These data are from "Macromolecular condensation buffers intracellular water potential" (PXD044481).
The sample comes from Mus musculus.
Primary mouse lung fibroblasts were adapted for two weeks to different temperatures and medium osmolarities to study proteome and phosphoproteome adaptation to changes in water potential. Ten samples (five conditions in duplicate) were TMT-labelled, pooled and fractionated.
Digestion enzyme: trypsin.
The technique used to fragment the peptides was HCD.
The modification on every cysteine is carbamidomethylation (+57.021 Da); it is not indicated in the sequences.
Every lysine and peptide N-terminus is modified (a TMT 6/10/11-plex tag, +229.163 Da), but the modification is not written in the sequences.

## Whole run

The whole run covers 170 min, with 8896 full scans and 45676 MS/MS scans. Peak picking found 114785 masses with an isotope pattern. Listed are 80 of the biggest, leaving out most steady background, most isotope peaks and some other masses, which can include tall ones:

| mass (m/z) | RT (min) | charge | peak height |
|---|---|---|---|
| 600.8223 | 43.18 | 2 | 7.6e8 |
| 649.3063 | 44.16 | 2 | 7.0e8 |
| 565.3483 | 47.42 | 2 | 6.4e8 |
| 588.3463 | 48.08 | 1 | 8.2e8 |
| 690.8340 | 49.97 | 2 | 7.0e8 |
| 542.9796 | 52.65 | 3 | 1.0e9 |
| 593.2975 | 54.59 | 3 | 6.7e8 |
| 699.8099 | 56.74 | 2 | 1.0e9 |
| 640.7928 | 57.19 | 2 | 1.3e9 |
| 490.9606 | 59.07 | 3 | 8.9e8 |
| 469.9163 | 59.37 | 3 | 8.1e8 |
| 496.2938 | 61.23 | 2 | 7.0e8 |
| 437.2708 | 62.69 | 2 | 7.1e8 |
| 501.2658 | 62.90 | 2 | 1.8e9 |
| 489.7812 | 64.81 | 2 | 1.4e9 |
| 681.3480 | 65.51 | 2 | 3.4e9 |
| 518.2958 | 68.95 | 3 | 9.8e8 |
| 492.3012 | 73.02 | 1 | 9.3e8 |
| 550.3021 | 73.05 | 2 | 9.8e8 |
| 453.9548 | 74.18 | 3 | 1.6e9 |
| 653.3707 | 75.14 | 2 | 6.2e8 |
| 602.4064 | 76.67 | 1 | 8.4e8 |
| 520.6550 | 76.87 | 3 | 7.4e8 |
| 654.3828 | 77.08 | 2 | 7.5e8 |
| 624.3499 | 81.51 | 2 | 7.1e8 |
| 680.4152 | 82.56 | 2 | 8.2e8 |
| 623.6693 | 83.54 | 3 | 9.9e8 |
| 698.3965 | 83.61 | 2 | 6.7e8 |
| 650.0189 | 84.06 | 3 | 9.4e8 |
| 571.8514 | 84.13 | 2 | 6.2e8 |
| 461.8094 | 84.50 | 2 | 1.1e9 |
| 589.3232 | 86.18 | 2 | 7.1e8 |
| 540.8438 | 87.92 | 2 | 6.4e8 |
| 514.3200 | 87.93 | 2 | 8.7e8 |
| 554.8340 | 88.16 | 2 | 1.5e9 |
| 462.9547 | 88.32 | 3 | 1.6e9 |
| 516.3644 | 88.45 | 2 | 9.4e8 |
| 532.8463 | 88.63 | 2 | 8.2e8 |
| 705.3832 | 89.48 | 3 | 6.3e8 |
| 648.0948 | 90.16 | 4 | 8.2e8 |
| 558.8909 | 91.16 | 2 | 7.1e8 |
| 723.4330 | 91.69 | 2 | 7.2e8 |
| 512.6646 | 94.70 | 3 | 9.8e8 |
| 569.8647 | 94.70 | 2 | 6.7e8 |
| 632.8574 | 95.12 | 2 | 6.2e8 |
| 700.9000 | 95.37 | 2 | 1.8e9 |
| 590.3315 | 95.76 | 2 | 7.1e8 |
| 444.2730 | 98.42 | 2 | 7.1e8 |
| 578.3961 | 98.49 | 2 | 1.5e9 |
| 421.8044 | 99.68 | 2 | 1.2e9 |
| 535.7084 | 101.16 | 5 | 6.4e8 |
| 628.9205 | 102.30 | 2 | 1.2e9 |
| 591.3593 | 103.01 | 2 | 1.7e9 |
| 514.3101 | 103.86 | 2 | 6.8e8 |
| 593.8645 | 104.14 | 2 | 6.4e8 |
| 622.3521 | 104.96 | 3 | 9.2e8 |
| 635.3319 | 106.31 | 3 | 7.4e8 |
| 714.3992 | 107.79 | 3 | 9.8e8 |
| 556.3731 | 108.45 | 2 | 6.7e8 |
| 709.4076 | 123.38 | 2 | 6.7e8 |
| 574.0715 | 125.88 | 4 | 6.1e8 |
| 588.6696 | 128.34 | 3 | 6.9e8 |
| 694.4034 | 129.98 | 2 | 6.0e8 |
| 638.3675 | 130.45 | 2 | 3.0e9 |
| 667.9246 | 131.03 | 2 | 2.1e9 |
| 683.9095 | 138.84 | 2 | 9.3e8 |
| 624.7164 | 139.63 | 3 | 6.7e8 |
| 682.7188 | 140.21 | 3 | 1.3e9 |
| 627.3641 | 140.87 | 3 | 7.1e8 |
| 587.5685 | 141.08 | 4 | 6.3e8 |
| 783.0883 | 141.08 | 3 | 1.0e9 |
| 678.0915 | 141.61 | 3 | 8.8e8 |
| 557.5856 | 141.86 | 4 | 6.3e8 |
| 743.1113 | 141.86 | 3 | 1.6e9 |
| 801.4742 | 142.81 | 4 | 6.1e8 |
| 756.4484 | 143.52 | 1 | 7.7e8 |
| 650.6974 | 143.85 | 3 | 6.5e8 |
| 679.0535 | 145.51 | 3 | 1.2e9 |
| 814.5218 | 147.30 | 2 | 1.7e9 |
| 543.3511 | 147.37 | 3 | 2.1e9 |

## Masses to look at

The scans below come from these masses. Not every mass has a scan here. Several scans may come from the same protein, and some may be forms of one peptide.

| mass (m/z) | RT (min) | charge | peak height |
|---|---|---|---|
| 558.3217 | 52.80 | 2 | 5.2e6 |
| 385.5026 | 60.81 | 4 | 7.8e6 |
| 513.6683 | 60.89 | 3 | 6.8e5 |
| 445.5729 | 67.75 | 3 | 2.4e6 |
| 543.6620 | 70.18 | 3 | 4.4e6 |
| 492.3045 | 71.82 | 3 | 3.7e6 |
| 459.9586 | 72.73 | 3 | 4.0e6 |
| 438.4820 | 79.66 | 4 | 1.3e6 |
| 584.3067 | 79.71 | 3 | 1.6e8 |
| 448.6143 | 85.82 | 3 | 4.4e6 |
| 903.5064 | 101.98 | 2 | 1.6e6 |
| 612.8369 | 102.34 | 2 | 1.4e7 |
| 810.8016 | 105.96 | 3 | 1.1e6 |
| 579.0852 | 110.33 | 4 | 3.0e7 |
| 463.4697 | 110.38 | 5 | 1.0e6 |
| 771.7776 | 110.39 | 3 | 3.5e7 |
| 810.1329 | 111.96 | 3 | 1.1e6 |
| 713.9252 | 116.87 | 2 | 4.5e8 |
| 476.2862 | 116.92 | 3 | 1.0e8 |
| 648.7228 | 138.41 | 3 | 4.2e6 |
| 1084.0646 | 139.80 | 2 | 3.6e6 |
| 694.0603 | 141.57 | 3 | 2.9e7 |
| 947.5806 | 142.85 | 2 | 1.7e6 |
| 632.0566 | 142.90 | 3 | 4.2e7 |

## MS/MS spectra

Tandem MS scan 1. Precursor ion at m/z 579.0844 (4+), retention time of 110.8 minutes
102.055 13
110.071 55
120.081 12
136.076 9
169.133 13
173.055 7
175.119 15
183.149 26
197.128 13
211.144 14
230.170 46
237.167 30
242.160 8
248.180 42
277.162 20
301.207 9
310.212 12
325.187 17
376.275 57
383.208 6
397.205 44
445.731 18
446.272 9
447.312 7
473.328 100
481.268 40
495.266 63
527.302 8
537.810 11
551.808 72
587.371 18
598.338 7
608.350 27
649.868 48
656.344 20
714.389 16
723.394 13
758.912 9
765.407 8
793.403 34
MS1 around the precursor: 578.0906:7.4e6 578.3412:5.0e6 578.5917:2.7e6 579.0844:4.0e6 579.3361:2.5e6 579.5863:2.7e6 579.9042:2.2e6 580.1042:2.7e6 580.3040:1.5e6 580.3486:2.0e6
Peptide call: APEEHPVLLTEAPLNPK
Reliability: 0.99
Not ruled out: none
Protein: Actin, cytoplasmic 2 (Actg1, P63260) (or a close relative)
Annotation:
102.055 13 imm E
110.071 55 imm H
120.081 12 ?
136.076 9 ?
169.133 13 PV-CO internal
173.055 7 ?
175.119 15 ?
183.149 26 PL-CO internal
197.128 13 PV internal
211.144 14 PL internal
230.170 46 whole tag
237.167 30 y2 2+
242.160 8 ?
248.180 42 ?
277.162 20 ?
301.207 9 b1
310.212 12 PVL internal
325.187 17 PLN internal
376.275 57 y1
383.208 6 ?
397.205 44 b5 2+
445.731 18 b6 2+
446.272 9 ?
447.312 7 ?
473.328 100 y2
481.268 40 ?
495.266 63 b7 2+
527.302 8 b3
537.810 11 ?
551.808 72 b8 2+
587.371 18 y3
598.338 7 ?
608.350 27 b9 2+
649.868 48 b10-H2O 2+
656.344 20 b4
714.389 16 b11-H2O 2+
723.394 13 b11 2+
758.912 9 b12 2+
765.407 8 a5
793.403 34 b5

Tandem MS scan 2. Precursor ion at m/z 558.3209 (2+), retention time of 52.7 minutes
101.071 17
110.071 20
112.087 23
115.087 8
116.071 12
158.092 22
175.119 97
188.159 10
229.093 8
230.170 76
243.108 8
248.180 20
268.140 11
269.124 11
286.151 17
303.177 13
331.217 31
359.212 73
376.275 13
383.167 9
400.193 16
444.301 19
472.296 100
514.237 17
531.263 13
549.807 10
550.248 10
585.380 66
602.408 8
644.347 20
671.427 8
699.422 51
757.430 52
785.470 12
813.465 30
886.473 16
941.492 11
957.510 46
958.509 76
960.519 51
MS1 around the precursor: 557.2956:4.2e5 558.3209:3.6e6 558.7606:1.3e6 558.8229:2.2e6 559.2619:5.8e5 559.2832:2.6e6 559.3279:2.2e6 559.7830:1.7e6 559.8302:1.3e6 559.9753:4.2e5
Peptide call: ELLNNQR
Reliability: 0.99
Not ruled out: none
Protein: SH3 and PX domain-containing protein 2B (Sh3pxd2b, A2AAY5)
Annotation:
101.071 17 imm Q
110.071 20 ?
112.087 23 imm R-NH3
115.087 8 ?
116.071 12 ?
158.092 22 y1-NH3
175.119 97 y1
188.159 10 ?
229.093 8 NN internal
230.170 76 whole tag
243.108 8 NQ internal
248.180 20 ?
268.140 11 ?
269.124 11 ?
286.151 17 y2-NH3
303.177 13 y2
331.217 31 a1
359.212 73 b1
376.275 13 ?
383.167 9 ?
400.193 16 y3-NH3
444.301 19 a2
472.296 100 b2
514.237 17 y4-NH3
531.263 13 y4
549.807 10 p-NH3 2+
550.248 10 ?
585.380 66 b3
602.408 8 ?
644.347 20 y5
671.427 8 a4
699.422 51 b4
757.430 52 y6
785.470 12 a5
813.465 30 b5
886.473 16 ?
941.492 11 ?
957.510 46 ?
958.509 76 ?
960.519 51 ?

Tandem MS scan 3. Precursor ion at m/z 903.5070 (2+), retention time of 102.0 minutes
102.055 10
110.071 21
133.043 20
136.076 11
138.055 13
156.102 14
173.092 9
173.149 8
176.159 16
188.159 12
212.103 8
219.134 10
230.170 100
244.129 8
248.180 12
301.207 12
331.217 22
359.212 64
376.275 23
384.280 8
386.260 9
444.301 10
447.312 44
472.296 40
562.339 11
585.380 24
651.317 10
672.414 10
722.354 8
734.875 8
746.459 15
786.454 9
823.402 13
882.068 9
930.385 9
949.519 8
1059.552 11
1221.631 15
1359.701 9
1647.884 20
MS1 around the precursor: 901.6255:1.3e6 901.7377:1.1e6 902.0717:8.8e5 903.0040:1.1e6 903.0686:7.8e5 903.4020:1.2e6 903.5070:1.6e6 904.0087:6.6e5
Peptide call: unknown

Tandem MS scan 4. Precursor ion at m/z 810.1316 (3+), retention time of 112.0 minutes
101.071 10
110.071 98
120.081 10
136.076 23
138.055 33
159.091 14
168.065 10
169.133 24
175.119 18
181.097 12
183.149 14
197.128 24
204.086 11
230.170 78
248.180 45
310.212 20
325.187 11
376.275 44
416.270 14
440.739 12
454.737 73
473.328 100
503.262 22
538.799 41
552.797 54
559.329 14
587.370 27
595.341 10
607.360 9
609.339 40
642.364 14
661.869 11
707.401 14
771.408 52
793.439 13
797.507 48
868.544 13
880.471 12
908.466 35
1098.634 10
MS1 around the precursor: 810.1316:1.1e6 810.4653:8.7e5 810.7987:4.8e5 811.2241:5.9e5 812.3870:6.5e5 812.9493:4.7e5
Peptide call: unknown

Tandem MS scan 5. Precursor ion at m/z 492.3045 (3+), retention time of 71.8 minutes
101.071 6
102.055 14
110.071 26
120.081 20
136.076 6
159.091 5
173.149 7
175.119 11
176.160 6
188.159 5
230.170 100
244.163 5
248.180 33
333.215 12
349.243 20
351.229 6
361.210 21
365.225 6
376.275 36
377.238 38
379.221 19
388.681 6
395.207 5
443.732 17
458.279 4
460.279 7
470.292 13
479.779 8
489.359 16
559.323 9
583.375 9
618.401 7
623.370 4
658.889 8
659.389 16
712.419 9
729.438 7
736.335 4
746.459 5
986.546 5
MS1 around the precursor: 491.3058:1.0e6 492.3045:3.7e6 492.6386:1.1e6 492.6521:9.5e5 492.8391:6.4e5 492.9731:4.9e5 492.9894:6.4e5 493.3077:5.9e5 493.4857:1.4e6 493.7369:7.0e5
Peptide call: TRLEQELK
Reliability: 0.99
Not ruled out: none
Protein: Angiomotin-like protein 2 (Amotl2, Q8K371)
Annotation:
101.071 6 imm Q
102.055 14 imm E
110.071 26 ?
120.081 20 ?
136.076 6 ?
159.091 5 ?
173.149 7 ?
175.119 11 ?
176.160 6 ?
188.159 5 ?
230.170 100 whole tag
244.163 5 b2 2+
248.180 33 ?
333.215 12 ?
349.243 20 ?
351.229 6 ?
361.210 21 ?
365.225 6 b4 2+
376.275 36 y1
377.238 38 ?
379.221 19 ?
388.681 6 ?
395.207 5 ?
443.732 17 ?
458.279 4 ?
460.279 7 ?
470.292 13 b2-NH3
479.779 8 ?
489.359 16 y2
559.323 9 ?
583.375 9 b3-NH3
618.401 7 y3
623.370 4 ?
658.889 8 ?
659.389 16 ?
712.419 9 b4-NH3
729.438 7 b4
736.335 4 ?
746.459 5 y4
986.546 5 b6

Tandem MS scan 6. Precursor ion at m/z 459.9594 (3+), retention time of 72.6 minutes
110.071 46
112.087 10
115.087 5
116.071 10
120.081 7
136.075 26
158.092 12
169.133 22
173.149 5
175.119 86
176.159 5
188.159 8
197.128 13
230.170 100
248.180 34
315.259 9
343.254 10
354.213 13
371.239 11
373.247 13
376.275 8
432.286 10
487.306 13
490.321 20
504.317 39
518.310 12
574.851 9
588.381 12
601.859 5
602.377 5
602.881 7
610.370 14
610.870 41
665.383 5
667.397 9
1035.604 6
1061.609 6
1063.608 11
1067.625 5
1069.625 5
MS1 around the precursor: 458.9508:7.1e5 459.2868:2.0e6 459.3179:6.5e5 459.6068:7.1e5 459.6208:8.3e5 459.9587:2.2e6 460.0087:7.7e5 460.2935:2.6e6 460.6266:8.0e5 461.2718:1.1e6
Peptide call: LGSYKPVR
Reliability: 0.95
Not ruled out: none
Protein: Endoplasmic reticulum-Golgi intermediate compartment protein 2 (Ergic2, Q9CR89)
Annotation:
110.071 46 ?
112.087 10 imm R-NH3
115.087 5 ?
116.071 10 ?
120.081 7 ?
136.075 26 imm Y
158.092 12 y1-NH3
169.133 22 ?
173.149 5 ?
175.119 86 y1
176.159 5 ?
188.159 8 ?
197.128 13 ?
230.170 100 whole tag
248.180 34 ?
315.259 9 a1
343.254 10 b1
354.213 13 y3-NH3
371.239 11 y3
373.247 13 ?
376.275 8 ?
432.286 10 ?
487.306 13 b3
490.321 20 ?
504.317 39 b5 2+
518.310 12 y7 2+
574.851 9 ?
588.381 12 ?
601.859 5 ?
602.377 5 b7 2+
602.881 7 b7 2+ isotope
610.370 14 ?
610.870 41 ?
665.383 5 GSYK internal
667.397 9 ?
1035.604 6 y7
1061.609 6 ?
1063.608 11 ?
1067.625 5 ?
1069.625 5 ?

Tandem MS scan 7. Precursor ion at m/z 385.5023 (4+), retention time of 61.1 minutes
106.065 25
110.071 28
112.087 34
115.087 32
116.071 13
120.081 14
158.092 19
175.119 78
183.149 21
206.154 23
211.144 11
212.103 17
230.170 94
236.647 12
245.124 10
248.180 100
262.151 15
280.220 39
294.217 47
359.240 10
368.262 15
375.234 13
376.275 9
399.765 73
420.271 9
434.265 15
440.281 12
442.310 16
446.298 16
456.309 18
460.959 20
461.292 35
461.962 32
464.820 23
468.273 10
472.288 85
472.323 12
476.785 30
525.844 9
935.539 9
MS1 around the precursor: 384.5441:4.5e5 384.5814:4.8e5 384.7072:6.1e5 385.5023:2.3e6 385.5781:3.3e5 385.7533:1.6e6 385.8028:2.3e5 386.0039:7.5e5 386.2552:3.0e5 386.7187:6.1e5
Peptide call: KPNLRPISR
Reliability: 0.99
Not ruled out: none
Protein: SH3 and PX domain-containing protein 2B (Sh3pxd2b, A2AAY5)
Annotation:
106.065 25 ?
110.071 28 ?
112.087 34 imm R-NH3
115.087 32 ?
116.071 13 ?
120.081 14 ?
158.092 19 y1-NH3
175.119 78 y1
183.149 21 ?
206.154 23 ?
211.144 11 ?
212.103 17 ?
230.170 94 whole tag
236.647 12 y4 2+
245.124 10 y2-NH3
248.180 100 ?
262.151 15 y2
280.220 39 ?
294.217 47 b1 2+
359.240 10 ?
368.262 15 ?
375.234 13 y3
376.275 9 ?
399.765 73 b3 2+
420.271 9 ?
434.265 15 ?
440.281 12 ?
442.310 16 ?
446.298 16 ?
456.309 18 b4 2+
460.959 20 ?
461.292 35 ?
461.962 32 ?
464.820 23 ?
468.273 10 y8-NH3 2+
472.288 85 y4
472.323 12 ?
476.785 30 y8 2+
525.844 9 b5-NH3 2+
935.539 9 y8-NH3

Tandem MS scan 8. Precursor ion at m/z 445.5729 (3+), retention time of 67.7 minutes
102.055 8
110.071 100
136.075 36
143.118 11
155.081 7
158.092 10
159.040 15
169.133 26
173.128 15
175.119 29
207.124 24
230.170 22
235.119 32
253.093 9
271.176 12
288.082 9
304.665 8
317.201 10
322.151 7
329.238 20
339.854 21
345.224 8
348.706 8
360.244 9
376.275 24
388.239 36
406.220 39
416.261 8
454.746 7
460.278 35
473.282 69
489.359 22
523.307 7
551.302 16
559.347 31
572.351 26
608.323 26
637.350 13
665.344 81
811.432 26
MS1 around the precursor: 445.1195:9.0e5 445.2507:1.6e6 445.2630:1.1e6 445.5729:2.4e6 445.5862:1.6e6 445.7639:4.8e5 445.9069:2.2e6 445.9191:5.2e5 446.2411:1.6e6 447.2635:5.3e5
Peptide call: VMVHDPHSLA
Reliability: 0.98
Not ruled out: none
Protein: H-2 class I histocompatibility antigen, K-Q alpha chain (H2-K1, P14428)
Annotation:
102.055 8 ?
110.071 100 imm H
136.075 36 ?
143.118 11 ?
155.081 7 ?
158.092 10 ?
159.040 15 ?
169.133 26 ?
173.128 15 ?
175.119 29 ?
207.124 24 ?
230.170 22 whole tag
235.119 32 ?
253.093 9 ?
271.176 12 ?
288.082 9 ?
304.665 8 ?
317.201 10 ?
322.151 7 PHS internal
329.238 20 b1
339.854 21 ?
345.224 8 ?
348.706 8 b4 2+
360.244 9 ?
376.275 24 ?
388.239 36 ?
406.220 39 b5 2+
416.261 8 ?
454.746 7 b6 2+
460.278 35 b2
473.282 69 ?
489.359 22 ?
523.307 7 ?
551.302 16 ?
559.347 31 b3
572.351 26 ?
608.323 26 ?
637.350 13 ?
665.344 81 ?
811.432 26 b5

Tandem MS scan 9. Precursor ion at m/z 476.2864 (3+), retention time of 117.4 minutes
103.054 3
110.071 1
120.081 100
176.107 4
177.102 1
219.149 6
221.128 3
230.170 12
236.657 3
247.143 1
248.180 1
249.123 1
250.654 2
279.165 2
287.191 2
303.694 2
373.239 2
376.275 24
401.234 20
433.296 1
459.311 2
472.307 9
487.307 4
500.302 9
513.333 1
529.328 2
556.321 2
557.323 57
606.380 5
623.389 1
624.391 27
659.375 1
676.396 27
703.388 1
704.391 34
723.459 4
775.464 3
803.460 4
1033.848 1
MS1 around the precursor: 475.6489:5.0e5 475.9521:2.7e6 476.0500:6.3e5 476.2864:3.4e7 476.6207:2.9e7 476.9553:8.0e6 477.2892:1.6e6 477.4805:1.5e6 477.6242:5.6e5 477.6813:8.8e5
Peptide call: GNVGFVFTK
Reliability: 0.99
Not ruled out: none
Protein: Large ribosomal subunit protein uL10 (Rplp0, P14869)
Annotation:
103.054 3 ?
110.071 1 ?
120.081 100 imm F
176.107 4 ?
177.102 1 ?
219.149 6 FV-CO internal
221.128 3 FT-CO internal
230.170 12 whole tag
236.657 3 ?
247.143 1 FV internal
248.180 1 ?
249.123 1 FT internal
250.654 2 ?
279.165 2 ?
287.191 2 b1
303.694 2 y3-H2O 2+
373.239 2 a2
376.275 24 y1
401.234 20 b2
433.296 1 ?
459.311 2 y2-H2O
472.307 9 a3
487.307 4 ?
500.302 9 b3
513.333 1 ?
529.328 2 a4
556.321 2 ?
557.323 57 b4
606.380 5 y3-H2O
623.389 1 ?
624.391 27 y3
659.375 1 ?
676.396 27 a5
703.388 1 ?
704.391 34 b5
723.459 4 y4
775.464 3 a6
803.460 4 b6
1033.848 1 ?

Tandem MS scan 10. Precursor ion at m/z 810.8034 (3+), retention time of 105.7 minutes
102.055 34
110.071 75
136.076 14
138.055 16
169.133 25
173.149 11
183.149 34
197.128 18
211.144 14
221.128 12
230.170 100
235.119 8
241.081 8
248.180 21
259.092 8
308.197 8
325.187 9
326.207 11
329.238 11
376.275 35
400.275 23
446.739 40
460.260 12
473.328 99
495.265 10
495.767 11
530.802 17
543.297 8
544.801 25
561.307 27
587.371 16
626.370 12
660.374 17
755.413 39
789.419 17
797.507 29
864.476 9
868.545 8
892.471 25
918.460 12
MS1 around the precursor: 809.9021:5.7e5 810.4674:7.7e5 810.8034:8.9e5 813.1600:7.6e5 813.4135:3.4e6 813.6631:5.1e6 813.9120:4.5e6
Peptide call: VALEEHPTLLTEAPLNPK
Reliability: 0.90
Not ruled out: none
Protein: a variant or close relative of Actin, cytoplasmic 2 (Actg1, P63260)
Annotation:
102.055 34 imm E
110.071 75 imm H
136.076 14 ?
138.055 16 ?
169.133 25 ?
173.149 11 ?
183.149 34 ?
197.128 18 ?
211.144 14 ?
221.128 12 ?
230.170 100 whole tag
235.119 8 ?
241.081 8 ?
248.180 21 ?
259.092 8 ?
308.197 8 ?
325.187 9 PLN internal
326.207 11 ?
329.238 11 b1
376.275 35 y1
400.275 23 b2
446.739 40 ?
460.260 12 ?
473.328 99 y2
495.265 10 ?
495.767 11 ?
530.802 17 ?
543.297 8 ?
544.801 25 b8-H2O 2+
561.307 27 ?
587.371 16 y3
626.370 12 ?
660.374 17 ?
755.413 39 ?
789.419 17 ?
797.507 29 y5
864.476 9 ?
868.545 8 y6
892.471 25 ?
918.460 12 ?

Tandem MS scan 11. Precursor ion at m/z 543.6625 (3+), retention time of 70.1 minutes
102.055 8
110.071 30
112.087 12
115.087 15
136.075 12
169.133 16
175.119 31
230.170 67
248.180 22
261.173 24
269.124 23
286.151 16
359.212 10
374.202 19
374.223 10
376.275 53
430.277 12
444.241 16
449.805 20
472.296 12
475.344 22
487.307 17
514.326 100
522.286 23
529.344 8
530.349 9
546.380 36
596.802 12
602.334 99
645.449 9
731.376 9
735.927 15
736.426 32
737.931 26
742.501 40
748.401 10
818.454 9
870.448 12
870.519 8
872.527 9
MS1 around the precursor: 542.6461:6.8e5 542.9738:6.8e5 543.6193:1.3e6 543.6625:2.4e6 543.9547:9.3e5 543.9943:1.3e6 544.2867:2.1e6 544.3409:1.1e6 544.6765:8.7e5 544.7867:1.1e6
Peptide call: GSLDERPVAVK
Reliability: 0.99
Not ruled out: none
Protein: Bone morphogenetic protein receptor type-2 (Bmpr2, O35607)
Annotation:
102.055 8 imm E
110.071 30 ?
112.087 12 imm R-NH3
115.087 15 ?
136.075 12 ?
169.133 16 ?
175.119 31 ?
230.170 67 whole tag
248.180 22 ?
261.173 24 ?
269.124 23 ?
286.151 16 ER internal
359.212 10 ?
374.202 19 ?
374.223 10 b2
376.275 53 y1
430.277 12 ?
444.241 16 b6 2+
449.805 20 y6 2+
472.296 12 ?
475.344 22 y2
487.307 17 b3
514.326 100 y7 2+
522.286 23 ?
529.344 8 ?
530.349 9 ?
546.380 36 y3
596.802 12 ?
602.334 99 b4
645.449 9 y4
731.376 9 b5
735.927 15 ?
736.426 32 ?
737.931 26 ?
742.501 40 y5
748.401 10 ?
818.454 9 ?
870.448 12 b6-NH3
870.519 8 ?
872.527 9 ?

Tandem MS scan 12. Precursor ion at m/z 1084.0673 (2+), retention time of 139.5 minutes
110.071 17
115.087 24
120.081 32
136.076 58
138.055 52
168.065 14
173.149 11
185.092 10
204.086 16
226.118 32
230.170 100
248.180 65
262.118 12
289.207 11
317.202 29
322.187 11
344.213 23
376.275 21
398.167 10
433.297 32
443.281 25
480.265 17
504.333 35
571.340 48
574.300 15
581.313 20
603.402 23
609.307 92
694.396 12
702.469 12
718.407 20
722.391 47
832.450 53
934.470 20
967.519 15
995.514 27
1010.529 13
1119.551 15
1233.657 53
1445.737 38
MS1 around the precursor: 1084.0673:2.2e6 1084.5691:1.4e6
Peptide call: SYELPDGQVITIGNERF
Reliability: 0.90
Not ruled out: none
Protein: Actin, cytoplasmic 2 (Actg1, P63260) (or a close relative)
Annotation:
110.071 17 ?
115.087 24 ?
120.081 32 imm F
136.076 58 imm Y
138.055 52 ?
168.065 14 ?
173.149 11 ?
185.092 10 ?
204.086 16 ?
226.118 32 ?
230.170 100 whole tag
248.180 65 ?
262.118 12 ?
289.207 11 a1
317.202 29 b1
322.187 11 y2
344.213 23 ?
376.275 21 ?
398.167 10 PDGQ internal
433.297 32 ?
443.281 25 ?
480.265 17 b2
504.333 35 ?
571.340 48 ?
574.300 15 ?
581.313 20 a3
603.402 23 ?
609.307 92 b3
694.396 12 a4
702.469 12 ?
718.407 20 ?
722.391 47 b4
832.450 53 ?
934.470 20 b6
967.519 15 ?
995.514 27 ?
1010.529 13 ?
1119.551 15 b8
1233.657 53 y11
1445.737 38 y13

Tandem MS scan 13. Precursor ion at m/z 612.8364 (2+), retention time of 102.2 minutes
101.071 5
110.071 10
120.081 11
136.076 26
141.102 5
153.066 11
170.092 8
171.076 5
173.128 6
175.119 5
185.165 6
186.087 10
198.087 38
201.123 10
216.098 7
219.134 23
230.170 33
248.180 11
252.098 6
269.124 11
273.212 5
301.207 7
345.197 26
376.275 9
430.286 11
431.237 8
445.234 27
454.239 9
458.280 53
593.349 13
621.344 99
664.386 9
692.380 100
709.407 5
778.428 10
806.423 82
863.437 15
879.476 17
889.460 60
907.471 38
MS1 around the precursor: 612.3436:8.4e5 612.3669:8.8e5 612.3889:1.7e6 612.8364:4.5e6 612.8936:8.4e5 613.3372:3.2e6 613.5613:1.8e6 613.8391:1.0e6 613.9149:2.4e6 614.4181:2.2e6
Peptide call: DLYANTVLS
Reliability: 0.99
Not ruled out: none
Protein: Actin, cytoplasmic 2 (Actg1, P63260) (or a close relative)
Annotation:
101.071 5 ?
110.071 10 ?
120.081 11 ?
136.076 26 imm Y
141.102 5 ?
153.066 11 ?
170.092 8 ?
171.076 5 ?
173.128 6 ?
175.119 5 ?
185.165 6 ?
186.087 10 AN internal
198.087 38 NT-H2O internal
201.123 10 y2-H2O
216.098 7 NT internal
219.134 23 y2
230.170 33 whole tag
248.180 11 ?
252.098 6 ?
269.124 11 ?
273.212 5 ?
301.207 7 ?
345.197 26 b1
376.275 9 ?
430.286 11 a2
431.237 8 ?
445.234 27 ?
454.239 9 ?
458.280 53 b2
593.349 13 a3
621.344 99 b3
664.386 9 a4
692.380 100 b4
709.407 5 ?
778.428 10 a5
806.423 82 b5
863.437 15 ?
879.476 17 a6
889.460 60 b6-H2O
907.471 38 b6

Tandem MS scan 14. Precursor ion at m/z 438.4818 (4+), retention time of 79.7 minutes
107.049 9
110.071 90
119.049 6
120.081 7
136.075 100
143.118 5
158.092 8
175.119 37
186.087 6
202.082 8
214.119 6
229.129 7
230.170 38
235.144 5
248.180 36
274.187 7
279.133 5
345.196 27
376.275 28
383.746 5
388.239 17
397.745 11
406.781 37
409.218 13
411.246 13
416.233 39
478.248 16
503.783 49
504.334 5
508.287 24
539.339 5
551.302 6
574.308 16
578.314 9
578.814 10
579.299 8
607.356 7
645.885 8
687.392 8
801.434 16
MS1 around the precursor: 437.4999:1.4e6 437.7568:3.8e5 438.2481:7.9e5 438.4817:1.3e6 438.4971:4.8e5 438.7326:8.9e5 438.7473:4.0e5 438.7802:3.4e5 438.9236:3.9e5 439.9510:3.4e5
Peptide call: DAYSGGAVNLYHVR
Reliability: 0.99
Not ruled out: none
Protein: Proteasome subunit beta type-5 (Psmb5, O55234)
Annotation:
107.049 9 ?
110.071 90 imm H
119.049 6 ?
120.081 7 ?
136.075 100 imm Y
143.118 5 ?
158.092 8 y1-NH3
175.119 37 y1
186.087 6 GGA internal
202.082 8 SGG internal
214.119 6 VN internal
229.129 7 ?
230.170 38 whole tag
235.144 5 ?
248.180 36 ?
274.187 7 y2
279.133 5 ?
345.196 27 b1
376.275 28 ?
383.746 5 ?
388.239 17 a2
397.745 11 ?
406.781 37 ?
409.218 13 ?
411.246 13 y3
416.233 39 b2
478.248 16 ?
503.783 49 ?
504.334 5 ?
508.287 24 ?
539.339 5 ?
551.302 6 a3
574.308 16 y4
578.314 9 ?
578.814 10 ?
579.299 8 b3
607.356 7 ?
645.885 8 ?
687.392 8 y5
801.434 16 y6

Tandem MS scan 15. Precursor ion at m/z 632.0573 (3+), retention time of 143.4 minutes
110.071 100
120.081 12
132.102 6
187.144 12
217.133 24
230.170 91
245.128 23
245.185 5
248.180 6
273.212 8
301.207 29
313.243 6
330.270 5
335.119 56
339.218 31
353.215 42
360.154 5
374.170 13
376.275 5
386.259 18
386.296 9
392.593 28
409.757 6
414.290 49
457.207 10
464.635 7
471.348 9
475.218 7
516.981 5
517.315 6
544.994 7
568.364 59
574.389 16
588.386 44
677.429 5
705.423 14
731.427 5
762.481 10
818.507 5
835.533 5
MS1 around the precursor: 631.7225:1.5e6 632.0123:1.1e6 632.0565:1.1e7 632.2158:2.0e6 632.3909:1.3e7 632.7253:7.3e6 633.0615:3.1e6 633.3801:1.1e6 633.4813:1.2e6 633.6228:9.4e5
Peptide call: ALPGHLKPFETLL
Reliability: 0.99
Not ruled out: none
Protein: Glutathione S-transferase P 1 (Gstp1, P19157) (or a close relative)
Annotation:
110.071 100 imm H
120.081 12 imm F
132.102 6 y1
187.144 12 ?
217.133 24 PF-CO internal
230.170 91 whole tag
245.128 23 PF internal
245.185 5 y2
248.180 6 ?
273.212 8 a1
301.207 29 b1
313.243 6 ?
330.270 5 ?
335.119 56 ?
339.218 31 ?
353.215 42 b5 2+
360.154 5 ?
374.170 13 PFE internal
376.275 5 ?
386.259 18 ?
386.296 9 a2
392.593 28 ?
409.757 6 b6 2+
414.290 49 b2
457.207 10 ?
464.635 7 ?
471.348 9 LK internal
475.218 7 PFET internal
516.981 5 ?
517.315 6 ?
544.994 7 ?
568.364 59 b4
574.389 16 ?
588.386 44 b7 2+
677.429 5 a5
705.423 14 b5
731.427 5 KPFE internal
762.481 10 PGHLK internal
818.507 5 b6
835.533 5 ?

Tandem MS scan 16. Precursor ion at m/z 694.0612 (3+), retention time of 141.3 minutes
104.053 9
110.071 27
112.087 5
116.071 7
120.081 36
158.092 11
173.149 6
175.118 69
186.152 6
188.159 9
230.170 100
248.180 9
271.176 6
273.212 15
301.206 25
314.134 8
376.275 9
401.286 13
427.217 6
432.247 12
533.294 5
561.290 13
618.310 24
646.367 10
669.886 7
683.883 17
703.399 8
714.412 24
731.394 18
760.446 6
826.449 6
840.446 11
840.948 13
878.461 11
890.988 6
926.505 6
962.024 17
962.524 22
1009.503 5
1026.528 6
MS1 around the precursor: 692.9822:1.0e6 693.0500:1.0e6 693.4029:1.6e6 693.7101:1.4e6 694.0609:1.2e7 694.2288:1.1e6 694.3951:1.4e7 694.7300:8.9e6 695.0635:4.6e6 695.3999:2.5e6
Peptide call: AMEGIFMKPSELLR
Reliability: 0.99
Not ruled out: none
Protein: Stromal cell-derived factor 2 (Sdf2, Q9DCT5)
Annotation:
104.053 9 imm M
110.071 27 ?
112.087 5 imm R-NH3
116.071 7 ?
120.081 36 imm F
158.092 11 y1-NH3
173.149 6 ?
175.118 69 y1
186.152 6 ?
188.159 9 ?
230.170 100 whole tag
248.180 9 ?
271.176 6 y2-NH3
273.212 15 a1
301.206 25 b1
314.134 8 PSE internal
376.275 9 ?
401.286 13 y3
427.217 6 PSEL internal
432.247 12 b2
533.294 5 a3
561.290 13 b3
618.310 24 b4
646.367 10 ?
669.886 7 ?
683.883 17 b8 2+
703.399 8 a5
714.412 24 y6
731.394 18 b5
760.446 6 y11 2+
826.449 6 ?
840.446 11 b11 2+
840.948 13 b11 2+ isotope
878.461 11 b6
890.988 6 ?
926.505 6 ?
962.024 17 ?
962.524 22 ?
1009.503 5 b7
1026.528 6 ?

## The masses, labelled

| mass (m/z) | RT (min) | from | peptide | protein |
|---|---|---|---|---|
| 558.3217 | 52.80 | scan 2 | ELLNNQR | Sh3pxd2b |
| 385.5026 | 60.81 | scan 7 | KPNLRPISR | Sh3pxd2b |
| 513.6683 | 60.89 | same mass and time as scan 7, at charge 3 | KPNLRPISR | Sh3pxd2b |
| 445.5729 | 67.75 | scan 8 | VMVHDPHSLA | H2-K1 |
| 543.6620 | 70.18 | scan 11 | GSLDERPVAVK | Bmpr2 |
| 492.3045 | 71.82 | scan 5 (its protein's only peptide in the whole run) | TRLEQELK | Amotl2 (rests on one peptide) |
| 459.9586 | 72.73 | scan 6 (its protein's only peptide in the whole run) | LGSYKPVR | Ergic2 (rests on one peptide) |
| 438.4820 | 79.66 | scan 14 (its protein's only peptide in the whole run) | DAYSGGAVNLYHVR | Psmb5 (rests on one peptide) |
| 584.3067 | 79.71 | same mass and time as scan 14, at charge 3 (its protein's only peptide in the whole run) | DAYSGGAVNLYHVR | Psmb5 (rests on one peptide) |
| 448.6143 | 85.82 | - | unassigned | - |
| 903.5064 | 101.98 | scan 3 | unassigned | - |
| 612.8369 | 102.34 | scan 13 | DLYANTVLS | Actg1 (or a close relative) |
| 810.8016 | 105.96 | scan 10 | VALEEHPTLLTEAPLNPK | a variant or close relative of Actg1 |
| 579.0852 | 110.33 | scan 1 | APEEHPVLLTEAPLNPK | Actg1 (or a close relative) |
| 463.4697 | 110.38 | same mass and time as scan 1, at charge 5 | APEEHPVLLTEAPLNPK | Actg1 (or a close relative) |
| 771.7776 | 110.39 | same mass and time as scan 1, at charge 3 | APEEHPVLLTEAPLNPK | Actg1 (or a close relative) |
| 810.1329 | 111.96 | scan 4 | unassigned | - |
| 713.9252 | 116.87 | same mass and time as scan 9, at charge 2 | GNVGFVFTK | Rplp0 |
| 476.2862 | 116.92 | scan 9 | GNVGFVFTK | Rplp0 |
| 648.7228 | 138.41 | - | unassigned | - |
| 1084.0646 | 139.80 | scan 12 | SYELPDGQVITIGNERF | Actg1 (or a close relative) |
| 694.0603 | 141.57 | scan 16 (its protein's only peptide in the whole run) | AMEGIFMKPSELLR | Sdf2 (rests on one peptide) |
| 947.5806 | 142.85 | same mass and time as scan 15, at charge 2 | ALPGHLKPFETLL | Gstp1 (or a close relative) |
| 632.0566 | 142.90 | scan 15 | ALPGHLKPFETLL | Gstp1 (or a close relative) |

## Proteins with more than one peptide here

- Scans 1, 10, 12 and 13: 4 peptides of Actin, cytoplasmic 2 (Actg1, P63260) or of its close relatives.
- Scans 2 and 7: 2 peptides of SH3 and PX domain-containing protein 2B (Sh3pxd2b, A2AAY5). These scans cover residues 315-321 and 606-614 of its 908 residues.